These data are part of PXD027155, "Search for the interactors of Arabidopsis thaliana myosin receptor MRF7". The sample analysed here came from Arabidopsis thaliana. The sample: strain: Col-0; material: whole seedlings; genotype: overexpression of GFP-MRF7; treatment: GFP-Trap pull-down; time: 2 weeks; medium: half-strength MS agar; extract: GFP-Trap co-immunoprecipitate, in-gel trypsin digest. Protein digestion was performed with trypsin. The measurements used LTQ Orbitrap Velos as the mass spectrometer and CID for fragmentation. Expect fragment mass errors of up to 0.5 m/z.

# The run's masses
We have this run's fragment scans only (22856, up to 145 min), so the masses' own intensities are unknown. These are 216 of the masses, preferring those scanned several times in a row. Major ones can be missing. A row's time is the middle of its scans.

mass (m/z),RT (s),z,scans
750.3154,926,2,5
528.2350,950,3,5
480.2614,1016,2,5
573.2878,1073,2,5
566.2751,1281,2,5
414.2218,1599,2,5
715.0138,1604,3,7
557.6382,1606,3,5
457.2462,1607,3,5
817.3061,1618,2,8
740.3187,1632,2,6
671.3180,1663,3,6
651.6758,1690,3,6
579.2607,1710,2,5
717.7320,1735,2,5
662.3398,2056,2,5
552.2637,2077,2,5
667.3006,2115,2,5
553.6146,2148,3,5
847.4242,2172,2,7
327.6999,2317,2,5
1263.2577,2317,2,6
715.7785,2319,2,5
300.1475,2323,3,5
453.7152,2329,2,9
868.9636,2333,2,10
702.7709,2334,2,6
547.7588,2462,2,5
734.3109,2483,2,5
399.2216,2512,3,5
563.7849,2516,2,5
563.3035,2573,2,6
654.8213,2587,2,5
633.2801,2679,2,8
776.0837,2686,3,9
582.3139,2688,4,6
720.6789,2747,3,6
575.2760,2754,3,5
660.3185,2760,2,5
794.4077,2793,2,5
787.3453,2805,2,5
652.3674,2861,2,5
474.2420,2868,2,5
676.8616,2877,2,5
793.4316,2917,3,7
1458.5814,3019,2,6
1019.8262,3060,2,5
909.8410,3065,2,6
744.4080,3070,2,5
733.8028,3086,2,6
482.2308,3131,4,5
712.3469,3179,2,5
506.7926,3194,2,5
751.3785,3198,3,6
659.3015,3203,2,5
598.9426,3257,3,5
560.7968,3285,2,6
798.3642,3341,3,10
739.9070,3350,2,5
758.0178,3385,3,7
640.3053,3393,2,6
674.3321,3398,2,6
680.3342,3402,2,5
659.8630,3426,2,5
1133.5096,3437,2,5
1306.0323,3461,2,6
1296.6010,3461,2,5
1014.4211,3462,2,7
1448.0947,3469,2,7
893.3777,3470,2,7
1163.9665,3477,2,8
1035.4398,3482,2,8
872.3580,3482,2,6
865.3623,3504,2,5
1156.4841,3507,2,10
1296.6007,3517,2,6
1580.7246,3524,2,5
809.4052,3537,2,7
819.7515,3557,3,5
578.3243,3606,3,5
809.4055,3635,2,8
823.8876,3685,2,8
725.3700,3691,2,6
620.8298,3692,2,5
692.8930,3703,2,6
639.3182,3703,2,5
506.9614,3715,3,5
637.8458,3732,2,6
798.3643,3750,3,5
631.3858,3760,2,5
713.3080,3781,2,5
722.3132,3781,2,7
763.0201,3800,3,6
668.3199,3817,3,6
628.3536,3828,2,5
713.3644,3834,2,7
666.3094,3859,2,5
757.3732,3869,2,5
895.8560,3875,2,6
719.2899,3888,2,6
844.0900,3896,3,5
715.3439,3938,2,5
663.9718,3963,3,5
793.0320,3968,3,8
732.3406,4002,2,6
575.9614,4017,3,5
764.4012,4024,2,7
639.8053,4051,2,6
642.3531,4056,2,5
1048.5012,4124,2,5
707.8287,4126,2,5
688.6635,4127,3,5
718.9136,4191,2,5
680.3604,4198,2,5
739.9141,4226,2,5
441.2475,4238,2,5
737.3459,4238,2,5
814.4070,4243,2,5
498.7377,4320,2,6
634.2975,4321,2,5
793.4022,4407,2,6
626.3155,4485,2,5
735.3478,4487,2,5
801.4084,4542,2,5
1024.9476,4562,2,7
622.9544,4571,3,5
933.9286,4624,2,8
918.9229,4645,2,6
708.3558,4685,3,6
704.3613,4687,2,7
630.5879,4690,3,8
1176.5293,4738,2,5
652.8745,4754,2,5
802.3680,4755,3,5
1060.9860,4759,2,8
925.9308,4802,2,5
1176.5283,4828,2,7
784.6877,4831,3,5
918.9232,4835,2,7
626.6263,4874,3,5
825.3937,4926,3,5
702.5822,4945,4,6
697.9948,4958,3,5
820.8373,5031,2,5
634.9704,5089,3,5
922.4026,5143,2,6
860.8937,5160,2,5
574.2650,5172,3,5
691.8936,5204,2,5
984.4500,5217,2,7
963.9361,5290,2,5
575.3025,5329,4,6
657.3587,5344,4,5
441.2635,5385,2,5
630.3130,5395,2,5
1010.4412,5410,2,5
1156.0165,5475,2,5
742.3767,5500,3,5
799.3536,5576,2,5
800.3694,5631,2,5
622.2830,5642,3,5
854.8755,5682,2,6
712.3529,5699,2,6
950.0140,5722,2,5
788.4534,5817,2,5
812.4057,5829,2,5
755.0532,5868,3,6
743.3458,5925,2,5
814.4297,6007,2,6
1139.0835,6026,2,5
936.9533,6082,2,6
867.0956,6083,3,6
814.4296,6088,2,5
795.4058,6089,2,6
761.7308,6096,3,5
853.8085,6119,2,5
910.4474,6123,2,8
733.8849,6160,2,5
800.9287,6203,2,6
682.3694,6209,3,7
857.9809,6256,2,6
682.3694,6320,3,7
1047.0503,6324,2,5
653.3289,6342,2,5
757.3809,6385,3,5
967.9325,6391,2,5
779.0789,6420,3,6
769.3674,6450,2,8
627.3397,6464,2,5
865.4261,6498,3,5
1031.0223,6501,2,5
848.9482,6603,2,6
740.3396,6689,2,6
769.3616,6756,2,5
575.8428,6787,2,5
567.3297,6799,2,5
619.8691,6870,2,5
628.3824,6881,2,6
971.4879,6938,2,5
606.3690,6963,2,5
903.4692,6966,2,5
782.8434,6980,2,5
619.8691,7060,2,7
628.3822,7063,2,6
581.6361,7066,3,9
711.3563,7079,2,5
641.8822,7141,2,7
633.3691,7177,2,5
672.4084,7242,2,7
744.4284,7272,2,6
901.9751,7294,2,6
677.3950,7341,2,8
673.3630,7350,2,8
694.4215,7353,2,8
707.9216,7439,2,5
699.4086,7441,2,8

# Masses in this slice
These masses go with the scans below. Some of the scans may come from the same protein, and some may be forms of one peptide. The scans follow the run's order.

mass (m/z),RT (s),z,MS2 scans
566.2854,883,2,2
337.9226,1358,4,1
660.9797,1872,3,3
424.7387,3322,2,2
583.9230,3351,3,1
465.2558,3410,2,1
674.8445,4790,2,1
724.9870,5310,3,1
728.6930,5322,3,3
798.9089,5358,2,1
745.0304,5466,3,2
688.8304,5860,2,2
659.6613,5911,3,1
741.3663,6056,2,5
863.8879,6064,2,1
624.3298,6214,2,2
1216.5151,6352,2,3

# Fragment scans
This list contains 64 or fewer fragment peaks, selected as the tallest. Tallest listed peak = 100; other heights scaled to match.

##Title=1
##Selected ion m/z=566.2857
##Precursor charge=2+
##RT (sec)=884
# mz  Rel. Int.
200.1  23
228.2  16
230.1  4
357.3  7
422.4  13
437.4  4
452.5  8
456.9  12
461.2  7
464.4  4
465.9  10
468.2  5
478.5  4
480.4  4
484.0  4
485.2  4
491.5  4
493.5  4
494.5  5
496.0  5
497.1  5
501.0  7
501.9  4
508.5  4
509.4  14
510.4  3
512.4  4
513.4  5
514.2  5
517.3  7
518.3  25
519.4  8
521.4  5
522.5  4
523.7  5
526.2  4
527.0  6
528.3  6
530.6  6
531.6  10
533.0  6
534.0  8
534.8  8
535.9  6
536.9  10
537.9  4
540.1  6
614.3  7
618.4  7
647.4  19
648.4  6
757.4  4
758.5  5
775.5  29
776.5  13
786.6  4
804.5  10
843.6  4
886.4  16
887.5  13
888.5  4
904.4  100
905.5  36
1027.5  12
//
Best hit: NIEQEGNTVK (very high)
Matched peaks: 904.4 y8 | 905.5 y8 M+1 | 775.5 y7 | 518.3 y5 | 200.1 a2 | 647.4 y6 | 228.2 b2 | 886.4 b8 | 509.4 y9²⁺ | 776.5 y7 M+1 | 519.4 y5 M+1 | 461.2 y4 | 614.3 b5 | 357.3 b3 | 648.4 y6 M+1 | 758.5 y7-NH3 | 468.2 b4-NH3 | 485.2 b4

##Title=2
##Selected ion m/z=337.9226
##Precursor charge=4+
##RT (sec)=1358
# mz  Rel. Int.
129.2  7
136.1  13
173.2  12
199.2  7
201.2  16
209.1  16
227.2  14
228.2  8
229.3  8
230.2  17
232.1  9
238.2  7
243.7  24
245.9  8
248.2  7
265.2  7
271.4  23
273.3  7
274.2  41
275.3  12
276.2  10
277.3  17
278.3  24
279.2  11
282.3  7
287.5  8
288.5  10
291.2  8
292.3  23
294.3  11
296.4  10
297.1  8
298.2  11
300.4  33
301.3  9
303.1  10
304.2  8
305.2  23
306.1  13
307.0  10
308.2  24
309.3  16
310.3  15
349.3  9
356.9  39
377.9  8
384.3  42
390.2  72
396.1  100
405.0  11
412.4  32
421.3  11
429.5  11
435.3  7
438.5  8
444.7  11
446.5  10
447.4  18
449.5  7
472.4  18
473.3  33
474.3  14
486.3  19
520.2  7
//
Best hit: YKESELIHC(+71.04)R (very low)
Matched peaks: 396.1 y9³⁺ | 274.2 b2-H2O | 356.9 y5²⁺ | 300.4 y4²⁺ | 292.3 b2 | 486.3 y3 | 136.1 imm. Y | 421.3 y6²⁺ or b3 | 349.3 y2

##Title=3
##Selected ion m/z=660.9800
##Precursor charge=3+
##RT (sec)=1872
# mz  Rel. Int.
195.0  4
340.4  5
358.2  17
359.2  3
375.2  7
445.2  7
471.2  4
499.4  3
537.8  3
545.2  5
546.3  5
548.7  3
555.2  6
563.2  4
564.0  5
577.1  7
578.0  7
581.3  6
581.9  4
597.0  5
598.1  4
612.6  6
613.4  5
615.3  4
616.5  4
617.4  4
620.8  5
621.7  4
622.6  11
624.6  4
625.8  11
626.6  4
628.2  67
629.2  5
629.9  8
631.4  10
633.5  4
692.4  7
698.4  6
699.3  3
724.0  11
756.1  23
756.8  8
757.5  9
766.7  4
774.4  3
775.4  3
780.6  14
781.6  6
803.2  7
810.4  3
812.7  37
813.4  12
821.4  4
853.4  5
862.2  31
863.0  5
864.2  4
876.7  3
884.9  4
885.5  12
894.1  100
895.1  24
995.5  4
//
Best hit: GHYLNATAGTC(+57.02)E(+14.02)EM(+15.99)IKR (low); else GHYLNATAGTC(+57.02)E(+14.02)EM(+15.99)LKR (low); else GHYLNATAGTC(+57.02)EE(+14.02)M(+15.99)IKR (very low)
Matched peaks under the best match: 894.1 y15²⁺ | 812.7 y14²⁺ | 756.1 y13²⁺ | 358.2 b3 | 885.5 b9 | 757.5 b7 | 692.4 y5 | 995.5 y7 | 471.2 b4 | 359.2 b3 M+1

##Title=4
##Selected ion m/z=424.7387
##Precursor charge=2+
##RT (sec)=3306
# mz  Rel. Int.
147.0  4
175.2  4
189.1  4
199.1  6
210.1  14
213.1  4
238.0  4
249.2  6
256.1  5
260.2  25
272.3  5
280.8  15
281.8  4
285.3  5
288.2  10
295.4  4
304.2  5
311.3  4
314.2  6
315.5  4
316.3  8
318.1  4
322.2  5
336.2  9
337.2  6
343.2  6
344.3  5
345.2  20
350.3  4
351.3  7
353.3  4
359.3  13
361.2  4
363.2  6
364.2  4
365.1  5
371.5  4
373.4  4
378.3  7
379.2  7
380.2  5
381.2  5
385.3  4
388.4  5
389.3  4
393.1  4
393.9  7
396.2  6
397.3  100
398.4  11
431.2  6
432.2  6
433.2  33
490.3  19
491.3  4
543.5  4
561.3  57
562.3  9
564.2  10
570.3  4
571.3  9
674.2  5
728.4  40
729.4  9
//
Best hit: not identified

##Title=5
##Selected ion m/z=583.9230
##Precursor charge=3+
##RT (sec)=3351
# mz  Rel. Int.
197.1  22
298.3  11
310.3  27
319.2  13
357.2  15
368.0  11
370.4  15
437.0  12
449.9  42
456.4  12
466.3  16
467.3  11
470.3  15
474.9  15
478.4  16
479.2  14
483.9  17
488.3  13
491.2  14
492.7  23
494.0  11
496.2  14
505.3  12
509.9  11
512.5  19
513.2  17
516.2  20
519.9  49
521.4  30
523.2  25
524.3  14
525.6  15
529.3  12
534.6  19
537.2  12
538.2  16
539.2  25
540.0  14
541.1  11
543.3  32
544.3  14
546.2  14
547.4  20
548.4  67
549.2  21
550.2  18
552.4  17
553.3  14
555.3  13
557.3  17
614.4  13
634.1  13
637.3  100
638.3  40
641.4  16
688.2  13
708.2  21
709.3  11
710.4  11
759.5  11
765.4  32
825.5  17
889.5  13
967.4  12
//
Best hit: LM(+15.99)NDM(+15.99)KGYKEDMSR (moderate)
Matched peaks: 637.3 y5 or b5 | 548.4 b9-H2O²⁺ or y9-H2O²⁺ | 765.4 y6 or b6 | 557.3 y9²⁺ or b9²⁺ | 357.2 b3-H2O

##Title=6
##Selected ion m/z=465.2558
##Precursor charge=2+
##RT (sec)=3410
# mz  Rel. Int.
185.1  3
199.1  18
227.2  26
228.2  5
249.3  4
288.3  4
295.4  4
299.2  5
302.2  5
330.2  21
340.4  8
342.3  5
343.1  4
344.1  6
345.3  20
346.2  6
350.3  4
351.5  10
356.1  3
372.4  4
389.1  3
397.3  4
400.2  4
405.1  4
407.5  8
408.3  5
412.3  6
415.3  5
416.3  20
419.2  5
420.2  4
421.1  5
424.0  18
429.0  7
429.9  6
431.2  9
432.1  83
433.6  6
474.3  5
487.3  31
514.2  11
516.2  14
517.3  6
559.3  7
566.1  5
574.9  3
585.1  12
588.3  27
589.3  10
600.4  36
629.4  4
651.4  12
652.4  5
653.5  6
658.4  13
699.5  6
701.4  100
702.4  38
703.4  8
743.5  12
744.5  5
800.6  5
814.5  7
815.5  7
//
Best hit: DDVLAAGIR (very high)
Matched peaks: 600.4 y6 | 487.3 y5 | 330.2 b3 | 345.3 y3 | 416.3 y4 | 585.1 b6 | 514.2 b5 | 814.5 y8 | 699.5 y7 | 302.2 a3 | 288.3 y2

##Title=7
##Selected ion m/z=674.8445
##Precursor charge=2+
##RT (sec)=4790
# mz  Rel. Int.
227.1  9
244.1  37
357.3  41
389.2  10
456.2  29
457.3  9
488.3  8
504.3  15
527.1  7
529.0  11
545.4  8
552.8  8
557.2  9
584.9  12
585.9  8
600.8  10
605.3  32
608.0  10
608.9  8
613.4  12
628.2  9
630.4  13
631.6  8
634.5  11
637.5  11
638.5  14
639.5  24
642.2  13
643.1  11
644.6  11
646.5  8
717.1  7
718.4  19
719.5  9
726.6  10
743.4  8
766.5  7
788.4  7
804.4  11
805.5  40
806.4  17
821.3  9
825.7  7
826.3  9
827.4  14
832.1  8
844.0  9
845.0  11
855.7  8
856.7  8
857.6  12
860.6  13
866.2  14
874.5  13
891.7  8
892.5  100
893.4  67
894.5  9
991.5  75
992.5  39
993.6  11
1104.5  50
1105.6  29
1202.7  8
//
Best hit: DQIVSSLTEVEK as its M+1 isotope (very low); else DQ(+0.98)IVSSLTEVEK (very low)
Deamidation and a 13C precursor both add about 1 Da.
Matched peaks under the best match: 892.5 y8 | 991.5 y9 | 893.4 y8 M+1 | 1104.5 y10 | 357.3 b3 | 805.5 y7 | 992.5 y9 M+1 | 244.1 b2 | 605.3 y5 | 456.2 b4 | 1105.6 y10 M+1 | 718.4 y6 | 806.4 y7 M+1 | 504.3 y4 | 827.4 b8-NH3 | 630.4 b6 | 227.1 b2-NH3 | 457.3 b4 M+1 | 719.5 y6 M+1 | 743.4 b7 | 552.8 y10²⁺ | 788.4 y7-NH3

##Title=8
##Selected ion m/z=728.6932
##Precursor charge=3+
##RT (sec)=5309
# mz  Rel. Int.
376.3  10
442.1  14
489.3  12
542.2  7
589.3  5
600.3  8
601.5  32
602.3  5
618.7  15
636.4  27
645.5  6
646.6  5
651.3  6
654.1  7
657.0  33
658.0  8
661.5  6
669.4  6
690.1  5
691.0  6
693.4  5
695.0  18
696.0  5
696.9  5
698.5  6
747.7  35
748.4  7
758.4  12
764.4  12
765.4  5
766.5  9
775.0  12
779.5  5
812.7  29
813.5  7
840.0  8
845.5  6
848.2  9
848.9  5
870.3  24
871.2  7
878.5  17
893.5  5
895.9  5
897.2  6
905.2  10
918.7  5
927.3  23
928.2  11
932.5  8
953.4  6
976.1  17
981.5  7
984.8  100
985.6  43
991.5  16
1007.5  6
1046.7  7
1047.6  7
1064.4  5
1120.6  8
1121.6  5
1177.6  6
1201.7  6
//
Best hit: RGNLIDAMLHADEEEDINK as its M+1 isotope (high)
Matched peaks: 984.8 b9 | 985.6 b9 M+1 | 747.7 y6 | 657.0 y11²⁺ | 601.5 y5-NH3 | 991.5 y8 | 618.7 y5 | 489.3 y4 | 848.2 b15²⁺ | 602.3 y5-NH3 M+1

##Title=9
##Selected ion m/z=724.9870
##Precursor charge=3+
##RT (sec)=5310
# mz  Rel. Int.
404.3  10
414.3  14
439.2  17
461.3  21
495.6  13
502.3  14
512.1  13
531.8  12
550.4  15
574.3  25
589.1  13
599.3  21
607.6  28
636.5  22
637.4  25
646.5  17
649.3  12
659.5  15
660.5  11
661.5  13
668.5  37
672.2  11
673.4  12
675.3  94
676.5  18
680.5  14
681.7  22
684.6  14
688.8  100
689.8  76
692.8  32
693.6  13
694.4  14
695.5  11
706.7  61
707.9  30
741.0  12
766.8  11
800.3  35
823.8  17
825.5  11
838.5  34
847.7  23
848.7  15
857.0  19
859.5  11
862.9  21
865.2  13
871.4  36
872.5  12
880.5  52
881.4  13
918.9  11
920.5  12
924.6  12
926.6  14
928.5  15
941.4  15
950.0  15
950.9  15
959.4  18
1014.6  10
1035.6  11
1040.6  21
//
Best hit: GGADLGNGDTTC(+71.04)DSYTLWQK (low)
Matched peaks: 675.3 y5 | 880.5 y15²⁺ | 668.5 b14²⁺ | 800.3 b16²⁺ | 838.5 y6 | 574.3 y4 | 1040.6 y8 | 461.3 y3 | 857.0 b17²⁺ | 676.5 y5 M+1 | 959.4 b11 | 950.0 b18²⁺ | 414.3 b5

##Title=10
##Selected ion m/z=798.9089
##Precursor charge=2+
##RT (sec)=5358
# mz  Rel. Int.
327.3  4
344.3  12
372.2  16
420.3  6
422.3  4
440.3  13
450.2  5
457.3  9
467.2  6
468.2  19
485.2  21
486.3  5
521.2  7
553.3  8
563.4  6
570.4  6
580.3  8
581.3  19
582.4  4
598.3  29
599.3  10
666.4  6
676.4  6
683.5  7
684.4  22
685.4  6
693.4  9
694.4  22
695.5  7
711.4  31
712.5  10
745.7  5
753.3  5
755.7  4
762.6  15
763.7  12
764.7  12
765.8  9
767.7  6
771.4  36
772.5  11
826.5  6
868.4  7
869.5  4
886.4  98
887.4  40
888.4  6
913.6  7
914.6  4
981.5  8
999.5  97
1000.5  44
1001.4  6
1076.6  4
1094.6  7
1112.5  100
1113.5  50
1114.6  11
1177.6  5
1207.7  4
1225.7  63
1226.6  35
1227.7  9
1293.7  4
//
Best hit: GSNIIILDSYTDSAK (very high)
Matched peaks: 1112.5 y10 | 886.4 y8 | 999.5 y9 | 1225.7 y11 | 1113.5 y10 M+1 | 1000.5 y9 M+1 | 887.4 y8 M+1 | 771.4 y7 | 1226.6 y11 M+1 | 711.4 b7 | 598.3 b6 | 694.4 b7-NH3 | 684.4 y6 | 485.2 b5 | 581.3 b6-NH3 | 468.2 b5-NH3 | 372.2 b4 | 344.3 a4 | 772.5 y7 M+1 | 599.3 b6 M+1 | 712.5 b7 M+1 | 693.4 b7-H2O | 457.3 a5 | 981.5 y9-H2O | 580.3 b6-H2O | 913.6 b9 | 521.2 y5 | 868.4 y8-H2O | 695.5 b7-NH3 M+1 | 1094.6 y10-H2O | 683.5 a7 | 420.3 y4 | 570.4 a6 | 826.5 b8 | 467.2 b5-H2O | 685.4 y6 M+1 | 666.4 y6-H2O | 486.3 b5 M+1 | 1177.6 b11 | 753.3 y7-H2O | 582.4 b6-NH3 M+1 | 914.6 b9 M+1 | 1207.7 y11-H2O | 869.5 y8-H2O M+1 | 1076.6 b10

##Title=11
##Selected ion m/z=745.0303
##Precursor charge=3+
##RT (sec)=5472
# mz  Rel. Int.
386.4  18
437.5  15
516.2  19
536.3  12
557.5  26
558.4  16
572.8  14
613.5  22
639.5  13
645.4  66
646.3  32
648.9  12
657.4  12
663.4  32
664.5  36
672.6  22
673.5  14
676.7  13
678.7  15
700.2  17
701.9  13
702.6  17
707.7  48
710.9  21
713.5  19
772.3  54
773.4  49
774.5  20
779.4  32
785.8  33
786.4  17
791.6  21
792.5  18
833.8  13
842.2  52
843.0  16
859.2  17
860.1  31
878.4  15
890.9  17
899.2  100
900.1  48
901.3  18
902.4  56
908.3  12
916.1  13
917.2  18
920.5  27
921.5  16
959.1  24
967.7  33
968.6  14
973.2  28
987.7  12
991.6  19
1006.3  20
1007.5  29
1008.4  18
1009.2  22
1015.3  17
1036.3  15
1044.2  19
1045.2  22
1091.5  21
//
Best hit: unidentified

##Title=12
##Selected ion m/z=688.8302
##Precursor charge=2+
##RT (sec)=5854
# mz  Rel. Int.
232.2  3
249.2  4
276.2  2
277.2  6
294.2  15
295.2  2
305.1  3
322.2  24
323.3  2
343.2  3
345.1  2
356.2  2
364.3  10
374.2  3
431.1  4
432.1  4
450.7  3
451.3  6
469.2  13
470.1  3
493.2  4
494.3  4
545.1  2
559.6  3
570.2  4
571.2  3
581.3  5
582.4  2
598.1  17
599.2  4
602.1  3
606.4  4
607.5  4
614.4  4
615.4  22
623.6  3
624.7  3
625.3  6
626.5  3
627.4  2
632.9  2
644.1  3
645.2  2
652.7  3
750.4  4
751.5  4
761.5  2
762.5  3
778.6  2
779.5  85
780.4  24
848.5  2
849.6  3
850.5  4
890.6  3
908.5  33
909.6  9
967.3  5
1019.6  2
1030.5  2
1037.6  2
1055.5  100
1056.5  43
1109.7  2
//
Best hit: FC(+71.04)FEPTSFTVK (high)
Matched peaks: 1055.5 y9 | 779.5 y7 | 1056.5 y9 M+1 | 908.5 y8 | 780.4 y7 M+1 | 322.2 b2 | 615.4 y10²⁺ | 598.1 b4 | 294.2 a2 | 469.2 b3 | 909.6 y8 M+1 | 581.3 y5 | 570.2 a4 | 599.2 b4 M+1 | 494.3 y4 | 470.1 b3 M+1 | 1030.5 b8 | 582.4 y5 M+1 | 1037.6 y9-H2O | 761.5 y7-H2O

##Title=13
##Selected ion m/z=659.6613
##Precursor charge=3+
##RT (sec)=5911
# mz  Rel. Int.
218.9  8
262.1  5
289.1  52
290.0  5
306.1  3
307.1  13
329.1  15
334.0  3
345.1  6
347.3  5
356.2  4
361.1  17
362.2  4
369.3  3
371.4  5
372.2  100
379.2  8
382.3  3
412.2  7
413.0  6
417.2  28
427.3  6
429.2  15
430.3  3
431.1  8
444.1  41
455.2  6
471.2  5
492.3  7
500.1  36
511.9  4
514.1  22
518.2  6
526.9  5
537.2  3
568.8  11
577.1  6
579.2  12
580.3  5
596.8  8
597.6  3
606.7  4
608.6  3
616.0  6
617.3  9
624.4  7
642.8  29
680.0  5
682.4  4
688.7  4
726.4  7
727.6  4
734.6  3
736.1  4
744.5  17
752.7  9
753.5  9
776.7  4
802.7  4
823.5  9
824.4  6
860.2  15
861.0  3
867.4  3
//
Best hit: EEDVEKPVNNPFSFLGR (very high)
Matched peaks: 860.2 y15²⁺ | 579.2 y5 | 568.8 b10-H2O²⁺ | 752.7 y13²⁺ | 823.5 y7 | 726.4 y6 | 492.3 y4 | 624.4 y11²⁺ | 345.1 y3 | 580.3 y5 M+1 | 727.6 y6 M+1

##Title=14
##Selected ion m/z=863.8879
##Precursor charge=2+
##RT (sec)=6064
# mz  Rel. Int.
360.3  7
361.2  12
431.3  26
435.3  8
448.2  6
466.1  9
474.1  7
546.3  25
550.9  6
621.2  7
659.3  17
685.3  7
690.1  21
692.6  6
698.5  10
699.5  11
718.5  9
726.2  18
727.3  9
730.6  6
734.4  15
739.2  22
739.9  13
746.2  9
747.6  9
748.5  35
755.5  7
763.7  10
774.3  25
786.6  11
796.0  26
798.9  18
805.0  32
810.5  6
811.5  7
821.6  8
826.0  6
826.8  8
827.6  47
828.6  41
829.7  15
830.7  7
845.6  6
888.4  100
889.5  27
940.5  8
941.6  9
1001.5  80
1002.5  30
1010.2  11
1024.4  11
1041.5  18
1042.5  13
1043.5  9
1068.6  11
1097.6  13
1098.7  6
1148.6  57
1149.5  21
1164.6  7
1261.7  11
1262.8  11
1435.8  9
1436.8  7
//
Best hit: MC(+71.04)C(+57.02)LFINDLDAGAGR (moderate)
Matched peaks: 888.4 y9 | 1001.5 y10 | 1148.6 y11 | 1002.5 y10 M+1 | 889.5 y9 M+1 | 431.3 y5 | 546.3 y6 | 774.3 y8 | 1149.5 y11 M+1 | 726.2 b5 | 659.3 y7 | 1261.7 y12 | 1262.8 y12 M+1 | 727.3 b5 M+1 | 466.1 b3 | 360.3 y4 | 811.5 a6 | 1164.6 b9-NH3 | 448.2 b3-H2O

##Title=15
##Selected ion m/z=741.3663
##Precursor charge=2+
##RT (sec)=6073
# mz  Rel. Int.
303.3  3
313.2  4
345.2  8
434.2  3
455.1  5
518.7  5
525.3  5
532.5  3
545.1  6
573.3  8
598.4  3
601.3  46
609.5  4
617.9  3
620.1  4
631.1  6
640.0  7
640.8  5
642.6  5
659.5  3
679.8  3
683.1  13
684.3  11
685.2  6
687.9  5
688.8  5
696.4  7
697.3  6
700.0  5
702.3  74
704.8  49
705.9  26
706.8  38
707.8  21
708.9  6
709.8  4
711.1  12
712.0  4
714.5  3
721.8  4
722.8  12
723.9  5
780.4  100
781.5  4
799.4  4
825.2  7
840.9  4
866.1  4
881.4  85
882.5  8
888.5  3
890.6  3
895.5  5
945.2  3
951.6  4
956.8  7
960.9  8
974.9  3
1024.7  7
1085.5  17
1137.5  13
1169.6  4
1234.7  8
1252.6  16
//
Best hit: EAPVGFTPPQLDPN (very high)
Matched peaks: 780.4 y7 | 881.4 y8 | 702.3 b7 | 601.3 b6 | 1085.5 y10 | 1252.6 b12 | 1137.5 b11 | 683.1 y6 | 345.2 y3 | 573.3 a6 | 1234.7 b12-H2O | 882.5 y8 M+1 | 799.4 b8

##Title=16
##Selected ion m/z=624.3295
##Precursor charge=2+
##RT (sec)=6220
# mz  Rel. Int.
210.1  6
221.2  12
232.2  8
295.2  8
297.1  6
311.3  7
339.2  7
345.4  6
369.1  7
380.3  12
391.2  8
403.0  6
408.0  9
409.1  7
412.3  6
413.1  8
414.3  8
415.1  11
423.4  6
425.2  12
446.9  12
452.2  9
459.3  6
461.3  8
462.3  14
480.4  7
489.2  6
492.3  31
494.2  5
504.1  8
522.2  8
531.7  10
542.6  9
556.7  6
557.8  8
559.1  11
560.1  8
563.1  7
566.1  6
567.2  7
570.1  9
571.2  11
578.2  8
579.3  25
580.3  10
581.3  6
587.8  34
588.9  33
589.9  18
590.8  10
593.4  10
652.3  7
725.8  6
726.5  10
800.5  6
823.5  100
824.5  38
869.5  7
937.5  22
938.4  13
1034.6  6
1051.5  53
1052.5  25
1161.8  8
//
Relative to scan 13, the neutral mass is about 729.32 Da lighter. Recurring here: scan 13's y3, y4, y5, y6 and y7.
Best hit: PVNNPFSFLGR (very high)
Matched peaks: 823.5 y7 | 1051.5 y9 | 824.5 y7 M+1 | 492.3 y4 | 579.3 y5 | 1052.5 y9 M+1 | 937.5 y8 | 938.4 y8 M+1 | 425.2 b4 | 726.5 y6 | 580.3 y5 M+1 | 408.0 b4-NH3 | 232.2 y2 | 522.2 b5 | 311.3 b3 | 652.3 b6-NH3 | 345.4 y3 | 1034.6 y9-NH3 | 412.3 y7²⁺

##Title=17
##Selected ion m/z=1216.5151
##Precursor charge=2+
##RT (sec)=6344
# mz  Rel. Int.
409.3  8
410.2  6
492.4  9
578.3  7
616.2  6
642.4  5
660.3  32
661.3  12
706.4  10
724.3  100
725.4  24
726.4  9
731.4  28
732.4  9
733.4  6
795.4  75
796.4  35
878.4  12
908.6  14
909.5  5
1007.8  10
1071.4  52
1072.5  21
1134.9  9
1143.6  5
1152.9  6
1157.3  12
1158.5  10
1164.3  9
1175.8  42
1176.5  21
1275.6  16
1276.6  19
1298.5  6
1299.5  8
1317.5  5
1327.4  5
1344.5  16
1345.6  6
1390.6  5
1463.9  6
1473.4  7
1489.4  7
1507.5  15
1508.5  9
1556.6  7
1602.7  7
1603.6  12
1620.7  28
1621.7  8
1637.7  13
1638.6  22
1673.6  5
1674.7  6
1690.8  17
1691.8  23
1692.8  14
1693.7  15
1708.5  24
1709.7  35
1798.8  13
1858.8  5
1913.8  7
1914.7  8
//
Best hit: QYNLDNMM(+31.99)DGFYIAPAFM(+15.99)DK (low); else QYNLDNM(+31.99)MDGFYIAPAFM(+15.99)DK (very low)
Too few site-determining ions to place the modification firmly.
Matched peaks under the best match: 724.3 y6 | 795.4 y7 | 1071.4 y9 | 796.4 y7 M+1 | 1620.7 b13-NH3 | 731.4 b6-NH3 | 725.4 y6 M+1 | 1072.5 y9 M+1 | 1690.8 b14-H2O | 1275.6 y11 | 1344.5 b11-NH3 | 1507.5 b12-NH3 | 908.6 y8 | 1798.8 y15 | 1637.7 b13 | 1157.3 b9 | 706.4 y6-H2O | 1158.5 b9 M+1 | 1508.5 b12-NH3 M+1 | 732.4 b6-NH3 M+1 | 409.3 y3 | 1914.7 y16 M+1 | 1621.7 b13-NH3 M+1 | 1913.8 y16 | 616.2 b5-H2O | 1345.6 b11-NH3 M+1 | 1152.9 y19²⁺ | 1858.8 b16-H2O | 1390.6 y12 | 909.5 y8 M+1

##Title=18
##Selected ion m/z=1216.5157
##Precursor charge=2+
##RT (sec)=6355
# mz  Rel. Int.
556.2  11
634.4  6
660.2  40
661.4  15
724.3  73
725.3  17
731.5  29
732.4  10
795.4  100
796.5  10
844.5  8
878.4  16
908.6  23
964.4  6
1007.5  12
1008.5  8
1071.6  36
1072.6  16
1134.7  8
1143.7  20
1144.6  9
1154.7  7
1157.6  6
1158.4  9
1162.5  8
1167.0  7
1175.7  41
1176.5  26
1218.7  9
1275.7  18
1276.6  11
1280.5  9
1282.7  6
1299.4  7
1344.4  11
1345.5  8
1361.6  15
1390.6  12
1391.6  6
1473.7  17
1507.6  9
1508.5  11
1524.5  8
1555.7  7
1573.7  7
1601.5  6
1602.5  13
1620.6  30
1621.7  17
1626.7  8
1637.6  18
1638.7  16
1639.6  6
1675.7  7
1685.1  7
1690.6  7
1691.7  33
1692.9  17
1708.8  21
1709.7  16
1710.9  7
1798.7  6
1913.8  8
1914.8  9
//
Best hit: QYNLDNMM(+31.99)DGFYIAPAFM(+15.99)DK (moderate); else QYNLDNM(+31.99)MDGFYIAPAFM(+15.99)DK (very low)
Too few site-determining ions to place the modification firmly.
Matched peaks under the best match: 795.4 y7 | 724.3 y6 | 1071.6 y9 | 1691.7 b14-NH3 | 731.5 b6-NH3 | 908.6 y8 | 1708.8 b14 | 1275.7 y11 | 1637.6 b13 | 725.3 y6 M+1 | 1709.7 b14 M+1 | 1072.6 y9 M+1 | 1638.7 b13 M+1 | 1361.6 b11 | 1390.6 y12 | 556.2 y4 | 1276.6 y11 M+1 | 1508.5 b12-NH3 M+1 | 1344.4 b11-NH3 | 732.4 b6-NH3 M+1 | 796.5 y7 M+1 | 1507.6 b12-NH3 | 1914.8 y16 M+1 | 1218.7 y10 | 1345.5 b11-NH3 M+1 | 1913.8 y16 | 1690.6 b14-H2O | 1798.7 y15 | 1391.6 y12 M+1 | 1157.6 b9 | 634.4 b5

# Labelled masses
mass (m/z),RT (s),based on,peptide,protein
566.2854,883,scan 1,NIEQEGNTVK,LOX2
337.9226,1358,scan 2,YKESELIHC(+71.04)R (only a guess),"LHCA1, if the peptide is right"
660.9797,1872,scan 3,GHYLNATAGTC(+57.02)E(+14.02)EM(+15.99)IKR (site uncertain),rbcL (or a close relative)
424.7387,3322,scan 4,not assigned,-
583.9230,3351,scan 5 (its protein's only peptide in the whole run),LM(+15.99)NDM(+15.99)KGYKEDMSR (uncertain),"TPS15, if the peptide is right (rests on one peptide)"
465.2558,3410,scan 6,DDVLAAGIR,Helicase ATP-binding domain-containing protein (A0A178UJD5)
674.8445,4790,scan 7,DQIVSSLTEVEK as its M+1 isotope (only a guess),"CAS, if the peptide is right"
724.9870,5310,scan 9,GGADLGNGDTTC(+71.04)DSYTLWQK (only a guess),"TGG1, if the peptide is right"
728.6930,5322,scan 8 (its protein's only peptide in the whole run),RGNLIDAMLHADEEEDINK as its M+1 isotope,B''BETA (or a close relative) (rests on one peptide)
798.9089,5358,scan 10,GSNIIILDSYTDSAK,CAS
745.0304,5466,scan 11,not assigned,-
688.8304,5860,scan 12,FC(+71.04)FEPTSFTVK,PSBO1 (or a close relative)
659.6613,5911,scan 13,EEDVEKPVNNPFSFLGR,VTE3
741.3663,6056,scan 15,EAPVGFTPPQLDPN,psaD1 (or a close relative)
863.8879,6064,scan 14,MC(+71.04)C(+57.02)LFINDLDAGAGR (uncertain),"RCA, if the peptide is right"
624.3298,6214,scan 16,PVNNPFSFLGR,VTE3
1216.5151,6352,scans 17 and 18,QYNLDNMM(+31.99)DGFYIAPAFM(+15.99)DK (site uncertain),RCA

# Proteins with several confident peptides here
- Scans 13 and 16: 2 peptides of 2-methyl-6-phytyl-1,4-hydroquinone methyltransferase, chloroplastic (VTE3, Q9LY74). These scans cover residues 291-307 of its 338 residues.